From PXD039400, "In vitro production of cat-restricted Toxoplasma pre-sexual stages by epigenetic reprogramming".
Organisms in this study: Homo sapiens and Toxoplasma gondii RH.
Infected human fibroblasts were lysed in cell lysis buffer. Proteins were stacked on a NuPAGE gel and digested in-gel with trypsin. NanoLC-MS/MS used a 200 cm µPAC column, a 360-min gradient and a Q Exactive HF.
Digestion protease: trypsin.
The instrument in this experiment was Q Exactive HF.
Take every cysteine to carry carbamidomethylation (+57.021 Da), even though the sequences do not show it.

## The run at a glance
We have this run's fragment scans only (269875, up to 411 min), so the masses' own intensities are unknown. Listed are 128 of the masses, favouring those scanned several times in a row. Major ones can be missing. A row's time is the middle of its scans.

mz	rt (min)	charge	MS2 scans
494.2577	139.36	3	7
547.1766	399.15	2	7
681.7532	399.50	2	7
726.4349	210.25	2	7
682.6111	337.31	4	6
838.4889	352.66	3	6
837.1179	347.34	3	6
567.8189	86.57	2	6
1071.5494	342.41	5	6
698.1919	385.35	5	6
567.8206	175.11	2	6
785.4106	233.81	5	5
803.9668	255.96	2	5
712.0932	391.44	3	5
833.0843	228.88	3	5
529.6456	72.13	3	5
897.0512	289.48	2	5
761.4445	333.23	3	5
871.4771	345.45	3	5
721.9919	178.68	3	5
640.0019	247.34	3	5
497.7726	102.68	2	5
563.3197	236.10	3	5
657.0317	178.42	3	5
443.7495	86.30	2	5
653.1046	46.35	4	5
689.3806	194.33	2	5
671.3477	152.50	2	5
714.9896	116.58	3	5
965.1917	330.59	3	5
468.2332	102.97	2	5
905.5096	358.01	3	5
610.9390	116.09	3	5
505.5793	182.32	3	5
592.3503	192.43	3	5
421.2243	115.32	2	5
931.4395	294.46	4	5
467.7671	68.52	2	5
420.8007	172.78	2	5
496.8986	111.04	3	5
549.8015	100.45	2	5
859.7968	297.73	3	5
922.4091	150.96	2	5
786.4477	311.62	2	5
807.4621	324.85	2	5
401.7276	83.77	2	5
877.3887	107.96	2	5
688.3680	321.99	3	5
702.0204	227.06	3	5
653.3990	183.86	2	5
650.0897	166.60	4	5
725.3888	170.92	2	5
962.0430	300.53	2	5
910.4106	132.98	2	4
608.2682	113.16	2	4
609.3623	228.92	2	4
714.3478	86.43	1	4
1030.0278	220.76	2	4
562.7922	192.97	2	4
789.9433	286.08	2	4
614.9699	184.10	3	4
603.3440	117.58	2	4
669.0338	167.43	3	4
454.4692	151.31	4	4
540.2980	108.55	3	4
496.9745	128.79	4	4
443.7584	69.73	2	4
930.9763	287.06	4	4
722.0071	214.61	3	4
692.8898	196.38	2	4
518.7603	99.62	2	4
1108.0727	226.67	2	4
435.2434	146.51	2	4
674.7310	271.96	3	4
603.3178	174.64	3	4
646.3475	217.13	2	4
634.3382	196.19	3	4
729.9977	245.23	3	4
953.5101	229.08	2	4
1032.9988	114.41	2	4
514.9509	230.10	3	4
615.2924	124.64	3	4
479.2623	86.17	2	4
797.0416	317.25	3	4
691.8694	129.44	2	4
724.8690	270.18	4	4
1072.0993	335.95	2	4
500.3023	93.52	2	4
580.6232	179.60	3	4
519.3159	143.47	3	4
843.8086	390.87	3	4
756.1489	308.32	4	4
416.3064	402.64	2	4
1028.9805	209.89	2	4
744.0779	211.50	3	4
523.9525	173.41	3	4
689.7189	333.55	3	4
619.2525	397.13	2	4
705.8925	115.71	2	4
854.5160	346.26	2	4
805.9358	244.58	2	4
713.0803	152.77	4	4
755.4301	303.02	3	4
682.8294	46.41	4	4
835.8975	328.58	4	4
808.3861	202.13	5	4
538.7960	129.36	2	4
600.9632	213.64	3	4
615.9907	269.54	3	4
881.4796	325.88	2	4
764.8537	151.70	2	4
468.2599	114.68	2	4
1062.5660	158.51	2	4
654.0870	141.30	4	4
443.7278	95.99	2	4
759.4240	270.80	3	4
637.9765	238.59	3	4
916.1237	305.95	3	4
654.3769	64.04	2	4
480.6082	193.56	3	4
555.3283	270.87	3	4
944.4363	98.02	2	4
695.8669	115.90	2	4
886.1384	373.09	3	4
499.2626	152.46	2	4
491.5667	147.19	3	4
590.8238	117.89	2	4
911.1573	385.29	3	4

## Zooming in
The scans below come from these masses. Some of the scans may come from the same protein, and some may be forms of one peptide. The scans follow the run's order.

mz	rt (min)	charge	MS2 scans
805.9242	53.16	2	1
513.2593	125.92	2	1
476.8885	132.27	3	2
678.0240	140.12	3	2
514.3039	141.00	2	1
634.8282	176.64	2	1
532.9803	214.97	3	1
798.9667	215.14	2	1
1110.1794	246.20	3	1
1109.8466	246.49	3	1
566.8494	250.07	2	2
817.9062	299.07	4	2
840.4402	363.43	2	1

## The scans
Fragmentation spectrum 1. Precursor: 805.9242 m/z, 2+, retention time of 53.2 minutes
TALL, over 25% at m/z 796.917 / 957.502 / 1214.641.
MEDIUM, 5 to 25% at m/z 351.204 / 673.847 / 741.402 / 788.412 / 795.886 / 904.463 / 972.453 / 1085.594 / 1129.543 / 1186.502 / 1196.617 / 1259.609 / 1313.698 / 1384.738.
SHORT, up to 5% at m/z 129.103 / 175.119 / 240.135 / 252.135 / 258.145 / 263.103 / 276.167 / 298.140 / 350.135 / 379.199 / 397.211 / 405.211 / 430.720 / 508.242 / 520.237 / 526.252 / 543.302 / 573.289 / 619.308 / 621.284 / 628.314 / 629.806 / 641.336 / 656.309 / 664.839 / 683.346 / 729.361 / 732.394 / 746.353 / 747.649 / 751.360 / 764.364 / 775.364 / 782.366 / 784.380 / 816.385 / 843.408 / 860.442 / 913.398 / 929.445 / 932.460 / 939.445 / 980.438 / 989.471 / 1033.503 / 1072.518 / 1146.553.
Fragment ions:
* 175.119 = y1
* 276.167 = y2
* 405.211 = y3
* 520.237 = y4
* 619.308 = y5
* 732.394 = y6
* 860.442 = y7
* 957.502 = y8
* 1085.594 = y9
* 543.302 = y9^2+
* 1214.641 = y10
* 1313.698 = y11
* 1384.738 = y12
* 741.402 = y13^2+
* 298.140 = b3
* 397.211 = b4
* 526.252 = b5
* 1196.617 = y10-H2O
* 379.199 = b4-H2O
* 508.242 = b5-H2O
* 796.917 = prec-H2O^2+
* 240.135 = internal-EK-H2O
* 258.145 = internal-EK
Best candidate: EPAVEKPQIVDETR - 99%
Protein: Apical membrane antigen 1 domain-containing protein (TGRH88_057230, A0A7J6JT78, Toxoplasma gondii)

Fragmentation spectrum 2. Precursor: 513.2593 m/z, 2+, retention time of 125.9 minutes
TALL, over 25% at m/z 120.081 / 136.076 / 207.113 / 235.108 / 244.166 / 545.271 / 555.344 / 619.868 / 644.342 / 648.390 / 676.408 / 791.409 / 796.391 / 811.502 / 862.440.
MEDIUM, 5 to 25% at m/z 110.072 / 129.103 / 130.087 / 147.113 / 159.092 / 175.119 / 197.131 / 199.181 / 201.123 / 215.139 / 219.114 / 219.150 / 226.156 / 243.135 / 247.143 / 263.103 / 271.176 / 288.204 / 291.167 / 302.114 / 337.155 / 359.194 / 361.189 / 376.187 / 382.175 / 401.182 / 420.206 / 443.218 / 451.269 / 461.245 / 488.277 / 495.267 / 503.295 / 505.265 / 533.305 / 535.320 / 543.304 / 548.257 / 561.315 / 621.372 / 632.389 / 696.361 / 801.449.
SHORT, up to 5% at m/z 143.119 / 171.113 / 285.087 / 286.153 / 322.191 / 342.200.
Fragment ions:
* 147.113 = y1
* 244.166 = y2
* 359.194 = y3
* 545.271 = y4
* 644.342 = y5
* 791.409 = y6
* 862.440 = y7
* 235.108 = b2
* 382.175 = b3
* 129.103 = y1-H2O
* 130.087 = y1-NH3
* 226.156 = y2-H2O
* 207.113 = a2
* 219.114 = internal-AF
* 219.150 = internal-FV-CO
* 247.143 = internal-FV
* 286.153 = internal-VW
* 302.114 = internal-WD
* 401.182 = internal-VWD
* 120.081 = F immonium
* 136.076 = Y immonium
* 159.092 = W immonium
Best candidate: YAFVWDPK - 99%
Protein: Apical membrane antigen 1 domain-containing protein (TGRH88_057230, A0A7J6JT78, Toxoplasma gondii)

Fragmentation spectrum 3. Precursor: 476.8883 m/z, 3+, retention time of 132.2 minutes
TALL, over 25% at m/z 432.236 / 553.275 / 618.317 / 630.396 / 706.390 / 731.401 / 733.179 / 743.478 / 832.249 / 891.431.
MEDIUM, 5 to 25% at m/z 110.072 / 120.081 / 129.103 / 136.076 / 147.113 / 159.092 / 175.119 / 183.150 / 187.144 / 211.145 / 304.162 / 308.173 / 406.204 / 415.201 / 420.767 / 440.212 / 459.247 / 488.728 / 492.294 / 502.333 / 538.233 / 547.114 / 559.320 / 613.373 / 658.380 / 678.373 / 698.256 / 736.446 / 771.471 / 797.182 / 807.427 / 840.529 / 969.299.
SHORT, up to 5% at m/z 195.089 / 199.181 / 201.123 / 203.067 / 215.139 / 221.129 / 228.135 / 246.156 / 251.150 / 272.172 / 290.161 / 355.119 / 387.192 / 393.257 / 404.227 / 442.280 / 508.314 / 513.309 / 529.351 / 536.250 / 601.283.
Fragment ions:
* 175.119 = y1
* 246.156 = y2
* 432.236 = y3
* 618.317 = y4
* 731.401 = y5
* 891.431 = y6
* 538.233 = b5
* 698.256 = b6
* 601.283 = y4-NH3
* 203.067 = a2
* 308.173 = internal-LGH
* 355.119 = internal-GHC
* 110.072 = H immonium
* 159.092 = W immonium
Best candidate: DDLGHCIWWAR - 99%
Protein: Apical membrane antigen 1 domain-containing protein (TGRH88_057230, A0A7J6JT78, Toxoplasma gondii)

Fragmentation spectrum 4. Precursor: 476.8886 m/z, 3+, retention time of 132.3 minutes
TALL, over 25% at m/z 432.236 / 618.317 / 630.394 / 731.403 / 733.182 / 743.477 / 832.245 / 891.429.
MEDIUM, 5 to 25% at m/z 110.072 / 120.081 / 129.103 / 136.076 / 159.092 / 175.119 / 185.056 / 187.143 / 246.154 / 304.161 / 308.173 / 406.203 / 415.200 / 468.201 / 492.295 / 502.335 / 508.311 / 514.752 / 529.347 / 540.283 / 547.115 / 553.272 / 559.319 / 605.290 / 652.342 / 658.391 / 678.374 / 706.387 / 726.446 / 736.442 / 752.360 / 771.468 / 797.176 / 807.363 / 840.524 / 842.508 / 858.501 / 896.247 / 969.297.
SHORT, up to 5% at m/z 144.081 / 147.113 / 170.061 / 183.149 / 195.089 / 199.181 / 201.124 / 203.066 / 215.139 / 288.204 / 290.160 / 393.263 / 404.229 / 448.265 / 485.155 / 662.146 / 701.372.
The same precursor as scan 3 and at about the same time. Shared peaks include that scan's y1, y2, y3, y4, y5 and y6.
Fragment ions:
* 175.119 = y1
* 246.154 = y2
* 432.236 = y3
* 618.317 = y4
* 731.403 = y5
* 891.429 = y6
* 514.752 = y7^2+
* 203.066 = a2
* 308.173 = internal-LGH
* 468.201 = internal-LGHC
* 110.072 = H immonium
* 159.092 = W immonium
Best candidate: DDLGHCIWWAR - 99%
Protein: Apical membrane antigen 1 domain-containing protein (TGRH88_057230, A0A7J6JT78, Toxoplasma gondii)

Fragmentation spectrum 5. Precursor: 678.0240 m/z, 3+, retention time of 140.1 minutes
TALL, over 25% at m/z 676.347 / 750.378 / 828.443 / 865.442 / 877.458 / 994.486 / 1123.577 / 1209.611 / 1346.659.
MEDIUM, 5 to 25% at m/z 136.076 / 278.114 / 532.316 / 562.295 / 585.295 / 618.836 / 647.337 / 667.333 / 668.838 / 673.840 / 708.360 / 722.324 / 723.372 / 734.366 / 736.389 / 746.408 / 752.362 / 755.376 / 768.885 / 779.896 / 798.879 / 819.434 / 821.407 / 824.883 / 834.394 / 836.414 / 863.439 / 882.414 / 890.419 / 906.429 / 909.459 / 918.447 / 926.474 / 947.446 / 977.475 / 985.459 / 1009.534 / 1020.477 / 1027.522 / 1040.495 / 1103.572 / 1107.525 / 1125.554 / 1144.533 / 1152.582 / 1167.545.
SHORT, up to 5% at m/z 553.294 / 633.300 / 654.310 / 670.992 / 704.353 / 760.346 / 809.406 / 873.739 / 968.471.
Fragment ions:
* 532.316 = y5
* 647.337 = y6
* 746.408 = y7
* 909.459 = y8
* 1152.582 = y11
* 1209.611 = y12
* 1346.659 = y13
* 673.840 = y13^2+
* 723.372 = y14^2+
* 828.443 = y16^2+
* 278.114 = b2
* 1123.577 = b11
* 562.295 = b11^2+
* 819.434 = y16-H2O^2+
* 926.474 = y18-NH3^2+
* 863.439 = b8-NH3
* 553.294 = b11-H2O^2+
* 136.076 = Y immonium
Best candidate: YNVPLVHGSGVYVDLGNTK - 99%
Protein: Apical membrane antigen 1 domain-containing protein (TGRH88_057230, A0A7J6JT78, Toxoplasma gondii)

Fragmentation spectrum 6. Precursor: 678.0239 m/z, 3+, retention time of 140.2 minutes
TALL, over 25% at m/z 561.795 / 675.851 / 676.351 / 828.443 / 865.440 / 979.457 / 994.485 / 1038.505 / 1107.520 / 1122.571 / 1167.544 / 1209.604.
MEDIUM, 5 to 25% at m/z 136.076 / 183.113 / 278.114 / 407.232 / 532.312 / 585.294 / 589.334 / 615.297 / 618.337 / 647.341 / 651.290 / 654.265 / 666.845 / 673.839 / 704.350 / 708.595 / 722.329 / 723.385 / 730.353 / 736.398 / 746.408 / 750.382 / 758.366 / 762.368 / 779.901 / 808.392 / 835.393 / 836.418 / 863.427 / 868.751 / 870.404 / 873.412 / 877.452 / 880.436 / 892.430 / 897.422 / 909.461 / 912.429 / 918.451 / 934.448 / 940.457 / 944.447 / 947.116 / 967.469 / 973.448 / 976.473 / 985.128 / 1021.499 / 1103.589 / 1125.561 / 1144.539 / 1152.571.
The same precursor as scan 5 and at about the same time. The peaks in common include that scan's y6, y7, y8, y11, y12, y13^2+, y14^2+ and y16^2+.
Fragment ions:
* 532.312 = y5
* 647.341 = y6
* 746.408 = y7
* 909.461 = y8
* 1152.571 = y11
* 1209.604 = y12
* 673.839 = y13^2+
* 723.385 = y14^2+
* 779.901 = y15^2+
* 828.443 = y16^2+
* 278.114 = b2
* 892.430 = y8-NH3
* 863.427 = b8-NH3
* 136.076 = Y immonium
Best candidate: YNVPLVHGSGVYVDLGNTK - 99%
Protein: Apical membrane antigen 1 domain-containing protein (TGRH88_057230, A0A7J6JT78, Toxoplasma gondii)

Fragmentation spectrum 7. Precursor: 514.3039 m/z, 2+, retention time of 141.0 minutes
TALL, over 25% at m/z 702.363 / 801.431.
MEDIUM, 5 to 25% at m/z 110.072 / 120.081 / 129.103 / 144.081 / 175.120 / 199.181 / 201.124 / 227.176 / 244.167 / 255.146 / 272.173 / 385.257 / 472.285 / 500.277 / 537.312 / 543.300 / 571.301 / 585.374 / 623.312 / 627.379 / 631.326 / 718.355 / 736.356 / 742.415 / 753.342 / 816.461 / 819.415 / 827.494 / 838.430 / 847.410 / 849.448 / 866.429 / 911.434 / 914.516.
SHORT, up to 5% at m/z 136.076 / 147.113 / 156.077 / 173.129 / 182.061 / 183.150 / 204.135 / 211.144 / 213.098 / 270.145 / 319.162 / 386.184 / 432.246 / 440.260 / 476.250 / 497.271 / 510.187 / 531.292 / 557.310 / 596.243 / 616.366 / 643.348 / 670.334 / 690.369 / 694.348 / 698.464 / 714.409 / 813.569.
Fragment ions:
* 175.120 = y1
* 272.173 = y2
* 385.257 = y3
* 631.326 = y5
* 702.363 = y6
* 801.431 = y7
* 914.516 = y8
* 227.176 = b2
* 643.348 = b6
* 255.146 = y2-NH3
* 199.181 = a2
* 183.150 = internal-LP-CO
* 211.144 = internal-LP
Best candidate: LLVAMDLPR - 99%
Protein: Transcriptional repressor TCF25 (TGVEG_290240, V4ZF57, Toxoplasma gondii)

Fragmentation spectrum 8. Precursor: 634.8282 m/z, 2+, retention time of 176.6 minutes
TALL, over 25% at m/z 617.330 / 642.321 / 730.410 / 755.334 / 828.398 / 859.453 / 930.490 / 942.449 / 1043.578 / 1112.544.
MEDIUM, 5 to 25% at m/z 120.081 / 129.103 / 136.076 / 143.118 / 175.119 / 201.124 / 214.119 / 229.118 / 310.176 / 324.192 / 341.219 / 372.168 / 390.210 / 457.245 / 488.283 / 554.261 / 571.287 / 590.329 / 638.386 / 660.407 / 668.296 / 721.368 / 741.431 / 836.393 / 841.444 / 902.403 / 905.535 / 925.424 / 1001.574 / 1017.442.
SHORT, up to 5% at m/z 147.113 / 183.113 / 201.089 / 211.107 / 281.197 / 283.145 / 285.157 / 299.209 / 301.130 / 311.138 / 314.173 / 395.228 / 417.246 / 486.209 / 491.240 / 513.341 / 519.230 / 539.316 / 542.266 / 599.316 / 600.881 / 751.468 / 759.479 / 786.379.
Fragment ions:
* 147.113 = y1
* 310.176 = y2
* 457.245 = y3
* 571.287 = y4
* 642.321 = y5
* 828.398 = y6
* 942.449 = y7
* 1112.544 = y9
* 214.119 = b3
* 554.261 = y4-NH3
* 925.424 = y7-NH3
* 129.103 = a2
* 285.157 = internal-GIN
* 372.168 = internal-NWA
* 486.209 = internal-NWAN
* 120.081 = F immonium
* 136.076 = Y immonium
Best candidate: GVGINWANFYK - 99%
Protein: Apical membrane antigen 1 domain-containing protein (TGRH88_057230, A0A7J6JT78, Toxoplasma gondii)

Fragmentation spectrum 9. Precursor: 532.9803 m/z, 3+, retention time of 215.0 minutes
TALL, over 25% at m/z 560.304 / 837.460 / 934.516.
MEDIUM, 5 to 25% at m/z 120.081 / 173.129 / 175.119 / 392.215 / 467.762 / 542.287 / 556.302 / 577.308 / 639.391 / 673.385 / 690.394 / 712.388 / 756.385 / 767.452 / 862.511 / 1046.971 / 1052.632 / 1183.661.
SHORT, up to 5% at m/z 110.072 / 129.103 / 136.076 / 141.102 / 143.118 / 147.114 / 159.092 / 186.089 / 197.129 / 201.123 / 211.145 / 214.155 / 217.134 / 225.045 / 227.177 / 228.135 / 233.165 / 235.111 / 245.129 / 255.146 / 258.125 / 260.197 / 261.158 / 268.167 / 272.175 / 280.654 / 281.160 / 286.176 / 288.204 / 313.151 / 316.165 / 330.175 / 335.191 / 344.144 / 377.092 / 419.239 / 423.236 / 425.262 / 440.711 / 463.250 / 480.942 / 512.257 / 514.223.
Fragment ions:
* 147.114 = y1
* 335.191 = y3
* 392.215 = y4
* 463.250 = y5
* 560.304 = y6
* 280.654 = y6^2+
* 673.385 = y7
* 227.177 = b2
* 556.302 = b5
* 712.388 = b7
* 129.103 = y1-H2O
* 159.092 = y3-H2O^2+
* 542.287 = y6-H2O
* 313.151 = internal-PAGS
* 344.144 = internal-LDD
Best candidate: ILDDVVGVLIPAGSTK - 99%
Protein: Apical membrane antigen 1 domain-containing protein (TGRH88_057230, A0A7J6JT78, Toxoplasma gondii)

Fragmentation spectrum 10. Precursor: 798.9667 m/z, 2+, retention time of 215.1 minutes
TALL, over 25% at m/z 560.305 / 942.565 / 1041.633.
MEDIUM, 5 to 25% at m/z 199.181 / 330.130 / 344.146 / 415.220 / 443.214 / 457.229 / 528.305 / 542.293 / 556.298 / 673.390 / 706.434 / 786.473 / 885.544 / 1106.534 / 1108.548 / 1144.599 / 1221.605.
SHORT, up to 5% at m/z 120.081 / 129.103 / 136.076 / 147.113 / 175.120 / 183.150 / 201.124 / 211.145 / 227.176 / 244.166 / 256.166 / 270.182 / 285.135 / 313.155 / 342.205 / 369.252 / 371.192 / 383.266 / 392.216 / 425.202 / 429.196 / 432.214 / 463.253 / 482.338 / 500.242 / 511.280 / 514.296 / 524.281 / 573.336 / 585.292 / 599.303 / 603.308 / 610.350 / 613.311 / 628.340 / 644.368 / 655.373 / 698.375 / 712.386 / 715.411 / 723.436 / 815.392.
Same neutral mass as scan 9, in a different charge state and at about the same time. Recurring here: scan 9's b2, b5, b7, y1, y4, y5, y6 and y7.
Fragment ions:
* 147.113 = y1
* 392.216 = y4
* 463.253 = y5
* 560.305 = y6
* 673.390 = y7
* 786.473 = y8
* 885.544 = y9
* 942.565 = y10
* 1041.633 = y11
* 227.176 = b2
* 342.205 = b3
* 457.229 = b4
* 556.298 = b5
* 655.373 = b6
* 712.386 = b7
* 129.103 = y1-H2O
* 542.293 = y6-H2O
* 199.181 = a2
* 528.305 = a5
* 183.150 = internal-IP-CO
* 211.145 = internal-IP
* 256.166 = internal-VVG
* 270.182 = internal-GVL
* 330.130 = internal-DDV
* 344.146 = internal-LDD
* 369.252 = internal-VGVL
* 371.192 = internal-DVVG
* 383.266 = internal-GVLI
* 429.196 = internal-DDVV
* 443.214 = internal-LDDV
Best candidate: ILDDVVGVLIPAGSTK - 99%
Protein: Apical membrane antigen 1 domain-containing protein (TGRH88_057230, A0A7J6JT78, Toxoplasma gondii)

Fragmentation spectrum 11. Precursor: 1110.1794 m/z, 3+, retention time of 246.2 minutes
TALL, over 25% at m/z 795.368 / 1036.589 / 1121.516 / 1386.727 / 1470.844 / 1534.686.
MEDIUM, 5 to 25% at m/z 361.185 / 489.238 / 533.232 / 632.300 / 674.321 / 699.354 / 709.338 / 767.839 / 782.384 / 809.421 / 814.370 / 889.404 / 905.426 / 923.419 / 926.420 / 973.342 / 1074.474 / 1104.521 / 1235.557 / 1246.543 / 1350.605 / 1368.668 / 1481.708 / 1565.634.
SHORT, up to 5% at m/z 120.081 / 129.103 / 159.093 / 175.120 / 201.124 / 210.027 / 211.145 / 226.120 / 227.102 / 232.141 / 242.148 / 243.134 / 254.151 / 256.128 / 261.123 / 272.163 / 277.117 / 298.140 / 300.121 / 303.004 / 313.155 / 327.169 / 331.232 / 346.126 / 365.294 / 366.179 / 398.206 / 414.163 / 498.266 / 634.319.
Fragment ions:
* 175.120 = y1
* 232.141 = y2
* 361.185 = y3
* 533.232 = y5
* 632.300 = y6
* 795.368 = y7
* 923.419 = y8
* 1121.516 = y10
* 1235.557 = y11
* 1350.605 = y12
* 1534.686 = y14
* 767.839 = y14^2+
* 201.124 = b2
* 905.426 = y8-H2O
* 243.134 = internal-IE
* 300.121 = internal-PSD
* 327.169 = internal-PTQ
* 414.163 = internal-PSDN
* 120.081 = F immonium
Best candidate: ISVGSATECAIELFNNSPSDNPTQYVGDEGR picked at isotope +1 - 85%
Protein: Apical membrane antigen 1 domain-containing protein (TGRH88_057230, A0A7J6JT78, Toxoplasma gondii)

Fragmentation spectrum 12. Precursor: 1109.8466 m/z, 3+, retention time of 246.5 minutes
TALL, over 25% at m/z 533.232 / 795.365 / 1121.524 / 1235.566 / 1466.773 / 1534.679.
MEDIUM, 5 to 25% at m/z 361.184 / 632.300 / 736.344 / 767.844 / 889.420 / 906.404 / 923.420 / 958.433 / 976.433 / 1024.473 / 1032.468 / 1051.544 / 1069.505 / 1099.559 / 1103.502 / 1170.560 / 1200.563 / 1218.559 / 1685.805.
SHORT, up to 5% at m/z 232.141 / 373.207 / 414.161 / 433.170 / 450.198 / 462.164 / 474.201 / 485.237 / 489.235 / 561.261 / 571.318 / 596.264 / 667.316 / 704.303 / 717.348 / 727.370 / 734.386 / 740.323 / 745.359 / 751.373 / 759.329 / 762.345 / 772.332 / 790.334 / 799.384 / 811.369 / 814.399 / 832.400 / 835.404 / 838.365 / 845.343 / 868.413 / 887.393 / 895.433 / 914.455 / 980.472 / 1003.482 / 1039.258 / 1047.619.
Fragment ions:
* 232.141 = y2
* 361.184 = y3
* 533.232 = y5
* 632.300 = y6
* 795.365 = y7
* 923.420 = y8
* 1024.473 = y9
* 1121.524 = y10
* 561.261 = y10^2+
* 1235.566 = y11
* 1534.679 = y14
* 767.844 = y14^2+
* 976.433 = b10
* 1218.559 = b12
* 906.404 = y8-NH3
* 1103.502 = y10-H2O
* 759.329 = y14-NH3^2+
* 727.370 = b8-H2O
* 887.393 = b9-H2O
* 958.433 = b10-H2O
* 1200.563 = b12-H2O
* 414.161 = internal-PSDN
* 462.164 = internal-ATEC
* 474.201 = internal-ECAI
Best candidate: ISVGSATECAIELFNNSPSDNPTQYVGDEGR - 90%
Protein: Apical membrane antigen 1 domain-containing protein (TGRH88_057230, A0A7J6JT78, Toxoplasma gondii)

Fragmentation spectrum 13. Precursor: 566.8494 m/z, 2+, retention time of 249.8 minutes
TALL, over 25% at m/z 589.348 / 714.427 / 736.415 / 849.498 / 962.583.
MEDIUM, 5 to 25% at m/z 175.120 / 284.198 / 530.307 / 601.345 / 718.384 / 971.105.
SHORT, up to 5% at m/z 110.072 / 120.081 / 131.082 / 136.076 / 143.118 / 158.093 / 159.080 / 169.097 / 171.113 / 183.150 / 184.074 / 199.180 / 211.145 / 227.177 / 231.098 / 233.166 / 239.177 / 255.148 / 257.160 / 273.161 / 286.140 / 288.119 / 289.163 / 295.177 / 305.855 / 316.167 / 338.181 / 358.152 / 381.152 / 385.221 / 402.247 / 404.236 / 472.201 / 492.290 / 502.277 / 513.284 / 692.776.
Fragment ions:
* 175.120 = y1
* 492.290 = y4
* 589.348 = y5
* 295.177 = y5^2+
* 736.415 = y6
* 849.498 = y7
* 962.583 = y8
* 171.113 = b2
* 284.198 = b3
* 158.093 = y1-NH3
* 257.160 = y2-NH3
* 143.118 = a2
* 169.097 = internal-PA
* 199.180 = internal-LL-CO
* 227.177 = internal-LL
* 316.167 = internal-FPA
* 120.081 = F immonium
Best candidate: AVLLFPAFVR - 99%
Protein: Transcriptional repressor TCF25 (TGVEG_290240, V4ZF57, Toxoplasma gondii)

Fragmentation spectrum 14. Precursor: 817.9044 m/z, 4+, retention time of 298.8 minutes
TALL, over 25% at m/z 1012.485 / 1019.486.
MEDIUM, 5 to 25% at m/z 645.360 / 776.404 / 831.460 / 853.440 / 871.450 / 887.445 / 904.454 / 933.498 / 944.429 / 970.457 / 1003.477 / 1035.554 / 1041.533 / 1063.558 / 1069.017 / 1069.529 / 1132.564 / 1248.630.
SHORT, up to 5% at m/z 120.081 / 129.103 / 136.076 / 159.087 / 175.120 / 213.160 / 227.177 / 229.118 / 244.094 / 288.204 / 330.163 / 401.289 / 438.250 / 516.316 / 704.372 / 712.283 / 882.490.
Fragment ions:
* 175.120 = y1
* 288.204 = y2
* 401.289 = y3
* 516.316 = y4
* 645.360 = y5
* 776.404 = y6
* 904.454 = y7
* 1019.486 = y8
* 1132.564 = y9
* 1012.485 = b19^2+
* 1069.017 = b20^2+
* 1003.477 = b19-H2O^2+
* 227.177 = internal-IL
* 229.118 = internal-DI
* 244.094 = internal-DQ
Best candidate: TGTQEEKPVSAARPPETEDILDQMEDLLR - 90%
Protein: Transmembrane protein (BN1205_001090, A0A0F7VDH7, Toxoplasma gondii)

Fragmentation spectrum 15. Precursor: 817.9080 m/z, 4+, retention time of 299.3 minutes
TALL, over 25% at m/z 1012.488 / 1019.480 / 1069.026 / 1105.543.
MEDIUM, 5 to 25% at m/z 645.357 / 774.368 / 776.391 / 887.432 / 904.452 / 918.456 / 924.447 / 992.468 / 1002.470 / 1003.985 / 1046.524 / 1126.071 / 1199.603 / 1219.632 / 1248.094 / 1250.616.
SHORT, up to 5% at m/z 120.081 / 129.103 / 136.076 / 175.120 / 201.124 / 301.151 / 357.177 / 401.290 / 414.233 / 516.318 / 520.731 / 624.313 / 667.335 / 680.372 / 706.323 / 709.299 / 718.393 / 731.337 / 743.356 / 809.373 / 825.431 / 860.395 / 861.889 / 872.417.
The same precursor as scan 14. The peaks in common include that scan's b20^2+, y1, y3, y4, y5, y6, y7 and y8.
Fragment ions:
* 175.120 = y1
* 401.290 = y3
* 516.318 = y4
* 645.357 = y5
* 776.391 = y6
* 904.452 = y7
* 1019.480 = y8
* 860.395 = y14^2+
* 774.368 = b7
* 1199.603 = b12
* 1012.488 = b19^2+
* 1069.026 = b20^2+
* 887.432 = y7-NH3
* 1002.470 = y8-NH3
* 1003.985 = b19-NH3^2+
* 357.177 = internal-LDQ
Best candidate: TGTQEEKPVSAARPPETEDILDQMEDLLR - 90%
Protein: Transmembrane protein (BN1205_001090, A0A0F7VDH7, Toxoplasma gondii)

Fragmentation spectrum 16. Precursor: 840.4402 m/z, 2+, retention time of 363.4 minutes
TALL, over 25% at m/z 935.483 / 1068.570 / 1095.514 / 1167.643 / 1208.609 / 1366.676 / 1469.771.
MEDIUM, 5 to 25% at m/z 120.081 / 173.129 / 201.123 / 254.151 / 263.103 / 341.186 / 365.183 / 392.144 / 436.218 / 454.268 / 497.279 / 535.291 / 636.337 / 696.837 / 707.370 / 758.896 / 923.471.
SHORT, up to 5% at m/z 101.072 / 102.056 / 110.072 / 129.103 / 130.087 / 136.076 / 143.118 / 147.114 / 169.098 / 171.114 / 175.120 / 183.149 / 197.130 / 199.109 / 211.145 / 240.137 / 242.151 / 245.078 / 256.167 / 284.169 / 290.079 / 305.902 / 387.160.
Fragment ions:
* 147.114 = y1
* 365.183 = y2
* 436.218 = y3
* 535.291 = y4
* 636.337 = y5
* 707.370 = y6
* 935.483 = y8
* 1095.514 = y9
* 1208.609 = y10
* 1366.676 = y12
* 201.123 = b2
* 129.103 = y1-H2O
* 130.087 = y1-NH3
* 454.268 = b5-H2O
* 173.129 = a2
* 143.118 = internal-VA-CO
* 171.114 = internal-VA
* 290.079 = internal-CE
* 102.056 = E immonium
Best candidate: SLLSALCEVATVAW(diox)K - 90%
Protein: Transcriptional repressor TCF25 (TGVEG_290240, V4ZF57, Toxoplasma gondii)

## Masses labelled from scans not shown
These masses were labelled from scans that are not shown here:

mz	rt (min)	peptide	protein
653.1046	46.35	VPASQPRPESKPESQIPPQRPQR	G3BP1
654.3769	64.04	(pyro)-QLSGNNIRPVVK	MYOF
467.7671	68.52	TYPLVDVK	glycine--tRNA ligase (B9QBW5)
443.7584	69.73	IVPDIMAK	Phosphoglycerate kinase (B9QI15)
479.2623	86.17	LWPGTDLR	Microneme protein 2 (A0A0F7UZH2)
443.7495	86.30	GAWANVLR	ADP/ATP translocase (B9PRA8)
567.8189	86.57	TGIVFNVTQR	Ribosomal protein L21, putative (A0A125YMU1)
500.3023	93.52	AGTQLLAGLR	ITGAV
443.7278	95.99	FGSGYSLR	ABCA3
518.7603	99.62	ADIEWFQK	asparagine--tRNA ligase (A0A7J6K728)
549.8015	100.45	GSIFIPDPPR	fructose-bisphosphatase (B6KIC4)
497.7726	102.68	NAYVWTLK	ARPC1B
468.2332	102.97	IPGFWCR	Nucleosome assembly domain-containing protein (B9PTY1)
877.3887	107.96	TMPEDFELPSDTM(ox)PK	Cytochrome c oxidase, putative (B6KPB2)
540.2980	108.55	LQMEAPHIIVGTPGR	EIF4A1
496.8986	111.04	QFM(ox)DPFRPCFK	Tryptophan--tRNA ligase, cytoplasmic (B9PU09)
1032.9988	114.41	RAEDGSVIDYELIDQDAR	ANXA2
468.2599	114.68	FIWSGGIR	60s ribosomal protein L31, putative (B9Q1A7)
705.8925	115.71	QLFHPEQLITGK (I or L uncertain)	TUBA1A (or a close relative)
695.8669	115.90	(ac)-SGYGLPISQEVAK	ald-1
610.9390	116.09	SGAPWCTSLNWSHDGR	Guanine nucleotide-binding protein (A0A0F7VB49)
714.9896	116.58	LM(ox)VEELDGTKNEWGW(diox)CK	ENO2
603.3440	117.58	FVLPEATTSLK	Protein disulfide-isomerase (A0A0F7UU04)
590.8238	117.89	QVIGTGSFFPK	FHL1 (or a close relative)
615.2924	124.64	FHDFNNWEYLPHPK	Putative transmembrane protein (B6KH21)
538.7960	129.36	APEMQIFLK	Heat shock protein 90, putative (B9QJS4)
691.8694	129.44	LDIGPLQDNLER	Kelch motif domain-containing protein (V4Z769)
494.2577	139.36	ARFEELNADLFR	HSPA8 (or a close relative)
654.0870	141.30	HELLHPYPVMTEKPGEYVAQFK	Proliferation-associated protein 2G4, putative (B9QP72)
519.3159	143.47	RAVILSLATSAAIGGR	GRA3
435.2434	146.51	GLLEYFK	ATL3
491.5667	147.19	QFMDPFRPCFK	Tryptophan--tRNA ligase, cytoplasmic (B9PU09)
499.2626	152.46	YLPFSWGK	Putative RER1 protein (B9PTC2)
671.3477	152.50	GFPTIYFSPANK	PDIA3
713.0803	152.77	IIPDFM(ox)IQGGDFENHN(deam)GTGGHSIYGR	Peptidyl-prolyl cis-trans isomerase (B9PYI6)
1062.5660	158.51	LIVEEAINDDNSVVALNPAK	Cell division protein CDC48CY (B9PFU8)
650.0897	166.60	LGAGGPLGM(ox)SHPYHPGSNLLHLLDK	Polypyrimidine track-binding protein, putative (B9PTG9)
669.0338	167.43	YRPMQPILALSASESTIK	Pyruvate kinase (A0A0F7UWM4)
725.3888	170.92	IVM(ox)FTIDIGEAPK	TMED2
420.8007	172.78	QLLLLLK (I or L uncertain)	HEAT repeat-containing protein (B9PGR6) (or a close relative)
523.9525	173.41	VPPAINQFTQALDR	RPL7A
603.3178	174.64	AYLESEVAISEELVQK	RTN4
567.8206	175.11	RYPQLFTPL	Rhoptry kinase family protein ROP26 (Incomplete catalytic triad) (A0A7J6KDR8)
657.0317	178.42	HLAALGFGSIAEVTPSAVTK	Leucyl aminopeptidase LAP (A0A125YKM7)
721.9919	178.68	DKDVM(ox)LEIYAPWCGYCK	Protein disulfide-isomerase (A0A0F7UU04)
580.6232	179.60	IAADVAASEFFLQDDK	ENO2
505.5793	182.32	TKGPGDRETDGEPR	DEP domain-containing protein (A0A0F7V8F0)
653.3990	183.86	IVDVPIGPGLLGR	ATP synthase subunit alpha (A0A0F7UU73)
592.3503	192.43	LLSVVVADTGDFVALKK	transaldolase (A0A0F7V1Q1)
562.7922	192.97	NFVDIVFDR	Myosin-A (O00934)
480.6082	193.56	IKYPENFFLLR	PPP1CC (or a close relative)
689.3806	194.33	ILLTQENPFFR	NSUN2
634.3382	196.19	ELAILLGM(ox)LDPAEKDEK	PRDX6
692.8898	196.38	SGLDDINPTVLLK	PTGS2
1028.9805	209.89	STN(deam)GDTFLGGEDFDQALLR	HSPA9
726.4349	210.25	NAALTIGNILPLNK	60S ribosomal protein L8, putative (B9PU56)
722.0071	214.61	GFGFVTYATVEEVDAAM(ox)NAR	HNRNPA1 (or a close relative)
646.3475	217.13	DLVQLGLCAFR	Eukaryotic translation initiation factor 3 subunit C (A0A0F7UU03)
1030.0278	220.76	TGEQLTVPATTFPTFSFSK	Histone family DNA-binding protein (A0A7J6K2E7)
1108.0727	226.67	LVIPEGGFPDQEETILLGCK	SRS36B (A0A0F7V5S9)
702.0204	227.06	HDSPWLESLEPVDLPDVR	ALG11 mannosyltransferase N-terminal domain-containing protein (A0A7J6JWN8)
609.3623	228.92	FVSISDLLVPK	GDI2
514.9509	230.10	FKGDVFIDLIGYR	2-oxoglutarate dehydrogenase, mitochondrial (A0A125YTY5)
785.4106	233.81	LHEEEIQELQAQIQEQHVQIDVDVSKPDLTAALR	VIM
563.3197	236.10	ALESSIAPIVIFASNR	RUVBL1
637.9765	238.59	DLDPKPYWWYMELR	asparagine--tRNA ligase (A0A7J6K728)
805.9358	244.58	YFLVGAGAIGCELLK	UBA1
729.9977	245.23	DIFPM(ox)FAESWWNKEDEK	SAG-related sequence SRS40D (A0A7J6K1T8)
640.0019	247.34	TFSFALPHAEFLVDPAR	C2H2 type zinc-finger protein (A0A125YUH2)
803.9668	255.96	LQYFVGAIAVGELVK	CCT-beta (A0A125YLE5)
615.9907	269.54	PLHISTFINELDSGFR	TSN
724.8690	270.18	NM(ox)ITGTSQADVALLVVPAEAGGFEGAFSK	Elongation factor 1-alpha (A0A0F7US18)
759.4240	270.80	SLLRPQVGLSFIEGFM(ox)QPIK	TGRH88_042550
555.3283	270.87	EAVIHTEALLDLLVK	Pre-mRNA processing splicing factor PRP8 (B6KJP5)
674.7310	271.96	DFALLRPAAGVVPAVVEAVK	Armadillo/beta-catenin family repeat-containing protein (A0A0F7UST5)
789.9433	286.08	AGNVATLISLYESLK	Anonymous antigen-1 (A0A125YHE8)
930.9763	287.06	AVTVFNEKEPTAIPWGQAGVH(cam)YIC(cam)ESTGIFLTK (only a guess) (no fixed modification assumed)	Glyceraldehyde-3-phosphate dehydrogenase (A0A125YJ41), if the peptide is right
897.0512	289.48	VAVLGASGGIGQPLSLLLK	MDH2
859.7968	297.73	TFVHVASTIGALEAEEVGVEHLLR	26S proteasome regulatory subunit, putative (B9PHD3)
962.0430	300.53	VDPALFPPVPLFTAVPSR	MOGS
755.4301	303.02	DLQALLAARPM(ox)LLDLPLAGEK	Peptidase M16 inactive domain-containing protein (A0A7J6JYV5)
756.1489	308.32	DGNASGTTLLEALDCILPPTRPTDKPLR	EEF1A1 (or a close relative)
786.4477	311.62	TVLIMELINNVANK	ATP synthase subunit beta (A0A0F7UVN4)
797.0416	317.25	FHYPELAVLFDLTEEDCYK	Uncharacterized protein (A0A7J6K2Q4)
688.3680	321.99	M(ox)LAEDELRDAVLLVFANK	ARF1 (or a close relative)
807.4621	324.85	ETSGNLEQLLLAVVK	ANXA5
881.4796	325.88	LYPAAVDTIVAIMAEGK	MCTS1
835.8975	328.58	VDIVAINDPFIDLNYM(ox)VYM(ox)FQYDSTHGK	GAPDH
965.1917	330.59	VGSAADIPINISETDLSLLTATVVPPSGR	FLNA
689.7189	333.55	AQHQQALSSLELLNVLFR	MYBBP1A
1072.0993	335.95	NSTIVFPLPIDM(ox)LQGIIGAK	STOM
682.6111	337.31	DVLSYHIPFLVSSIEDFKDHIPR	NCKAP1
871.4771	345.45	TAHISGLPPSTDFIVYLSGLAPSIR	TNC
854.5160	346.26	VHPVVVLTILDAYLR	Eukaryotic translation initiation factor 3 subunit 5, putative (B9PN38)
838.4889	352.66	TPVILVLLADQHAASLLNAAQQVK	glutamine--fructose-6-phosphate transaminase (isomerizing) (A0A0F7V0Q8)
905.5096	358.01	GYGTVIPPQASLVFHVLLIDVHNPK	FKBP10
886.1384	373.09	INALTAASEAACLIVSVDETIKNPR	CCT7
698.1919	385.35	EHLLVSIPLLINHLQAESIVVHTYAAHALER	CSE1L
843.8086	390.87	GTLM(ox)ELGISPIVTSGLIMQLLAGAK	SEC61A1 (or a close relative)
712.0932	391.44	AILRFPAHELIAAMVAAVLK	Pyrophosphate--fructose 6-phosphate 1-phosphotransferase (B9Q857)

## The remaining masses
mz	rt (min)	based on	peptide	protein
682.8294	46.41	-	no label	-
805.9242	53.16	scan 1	EPAVEKPQIVDETR	Apical membrane antigen 1 domain-containing protein (A0A7J6JT78)
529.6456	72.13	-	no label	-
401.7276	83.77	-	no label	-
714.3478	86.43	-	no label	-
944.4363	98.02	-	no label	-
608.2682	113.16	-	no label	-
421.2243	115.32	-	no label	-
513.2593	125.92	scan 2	YAFVWDPK	Apical membrane antigen 1 domain-containing protein (A0A7J6JT78)
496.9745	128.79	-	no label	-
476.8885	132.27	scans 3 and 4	DDLGHCIWWAR	Apical membrane antigen 1 domain-containing protein (A0A7J6JT78)
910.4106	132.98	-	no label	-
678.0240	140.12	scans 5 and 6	YNVPLVHGSGVYVDLGNTK	Apical membrane antigen 1 domain-containing protein (A0A7J6JT78)
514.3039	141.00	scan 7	LLVAMDLPR	Transcriptional repressor TCF25 (V4ZF57)
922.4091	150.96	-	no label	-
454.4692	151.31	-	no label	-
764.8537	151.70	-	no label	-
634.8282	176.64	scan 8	GVGINWANFYK	Apical membrane antigen 1 domain-containing protein (A0A7J6JT78)
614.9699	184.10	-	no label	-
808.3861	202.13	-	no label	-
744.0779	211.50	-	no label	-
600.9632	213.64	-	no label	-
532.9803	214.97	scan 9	ILDDVVGVLIPAGSTK	Apical membrane antigen 1 domain-containing protein (A0A7J6JT78)
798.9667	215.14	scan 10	ILDDVVGVLIPAGSTK	Apical membrane antigen 1 domain-containing protein (A0A7J6JT78)
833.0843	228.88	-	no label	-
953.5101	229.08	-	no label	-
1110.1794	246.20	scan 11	ISVGSATECAIELFNNSPSDNPTQYVGDEGR picked at isotope +1	Apical membrane antigen 1 domain-containing protein (A0A7J6JT78)
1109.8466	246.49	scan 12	ISVGSATECAIELFNNSPSDNPTQYVGDEGR	Apical membrane antigen 1 domain-containing protein (A0A7J6JT78)
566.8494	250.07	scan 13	AVLLFPAFVR	Transcriptional repressor TCF25 (V4ZF57)
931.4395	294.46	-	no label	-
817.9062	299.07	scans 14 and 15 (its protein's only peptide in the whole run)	TGTQEEKPVSAARPPETEDILDQMEDLLR	Transmembrane protein (A0A0F7VDH7) (rests on one peptide)
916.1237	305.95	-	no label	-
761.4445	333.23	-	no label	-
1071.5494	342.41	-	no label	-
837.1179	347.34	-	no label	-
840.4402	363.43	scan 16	SLLSALCEVATVAW(diox)K	Transcriptional repressor TCF25 (V4ZF57)
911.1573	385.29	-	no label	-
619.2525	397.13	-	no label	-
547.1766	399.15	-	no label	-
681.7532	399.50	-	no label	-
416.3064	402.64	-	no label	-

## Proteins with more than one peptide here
- Scans 1, 2, 3, 4, 5, 6, 8, 9, 10, 11 and 12: 7 peptides of Apical membrane antigen 1 domain-containing protein (TGRH88_057230, A0A7J6JT78, Toxoplasma gondii). These scans cover residues 64-82, 180-190, 211-218, 305-335, 340-355, 363-373 and 497-510 of its 553 residues.
- Scans 7, 13 and 16: 3 peptides of Transcriptional repressor TCF25 (TGVEG_290240, V4ZF57, Toxoplasma gondii). These scans cover residues 404-412, 542-551 and 737-751 of its 792 residues.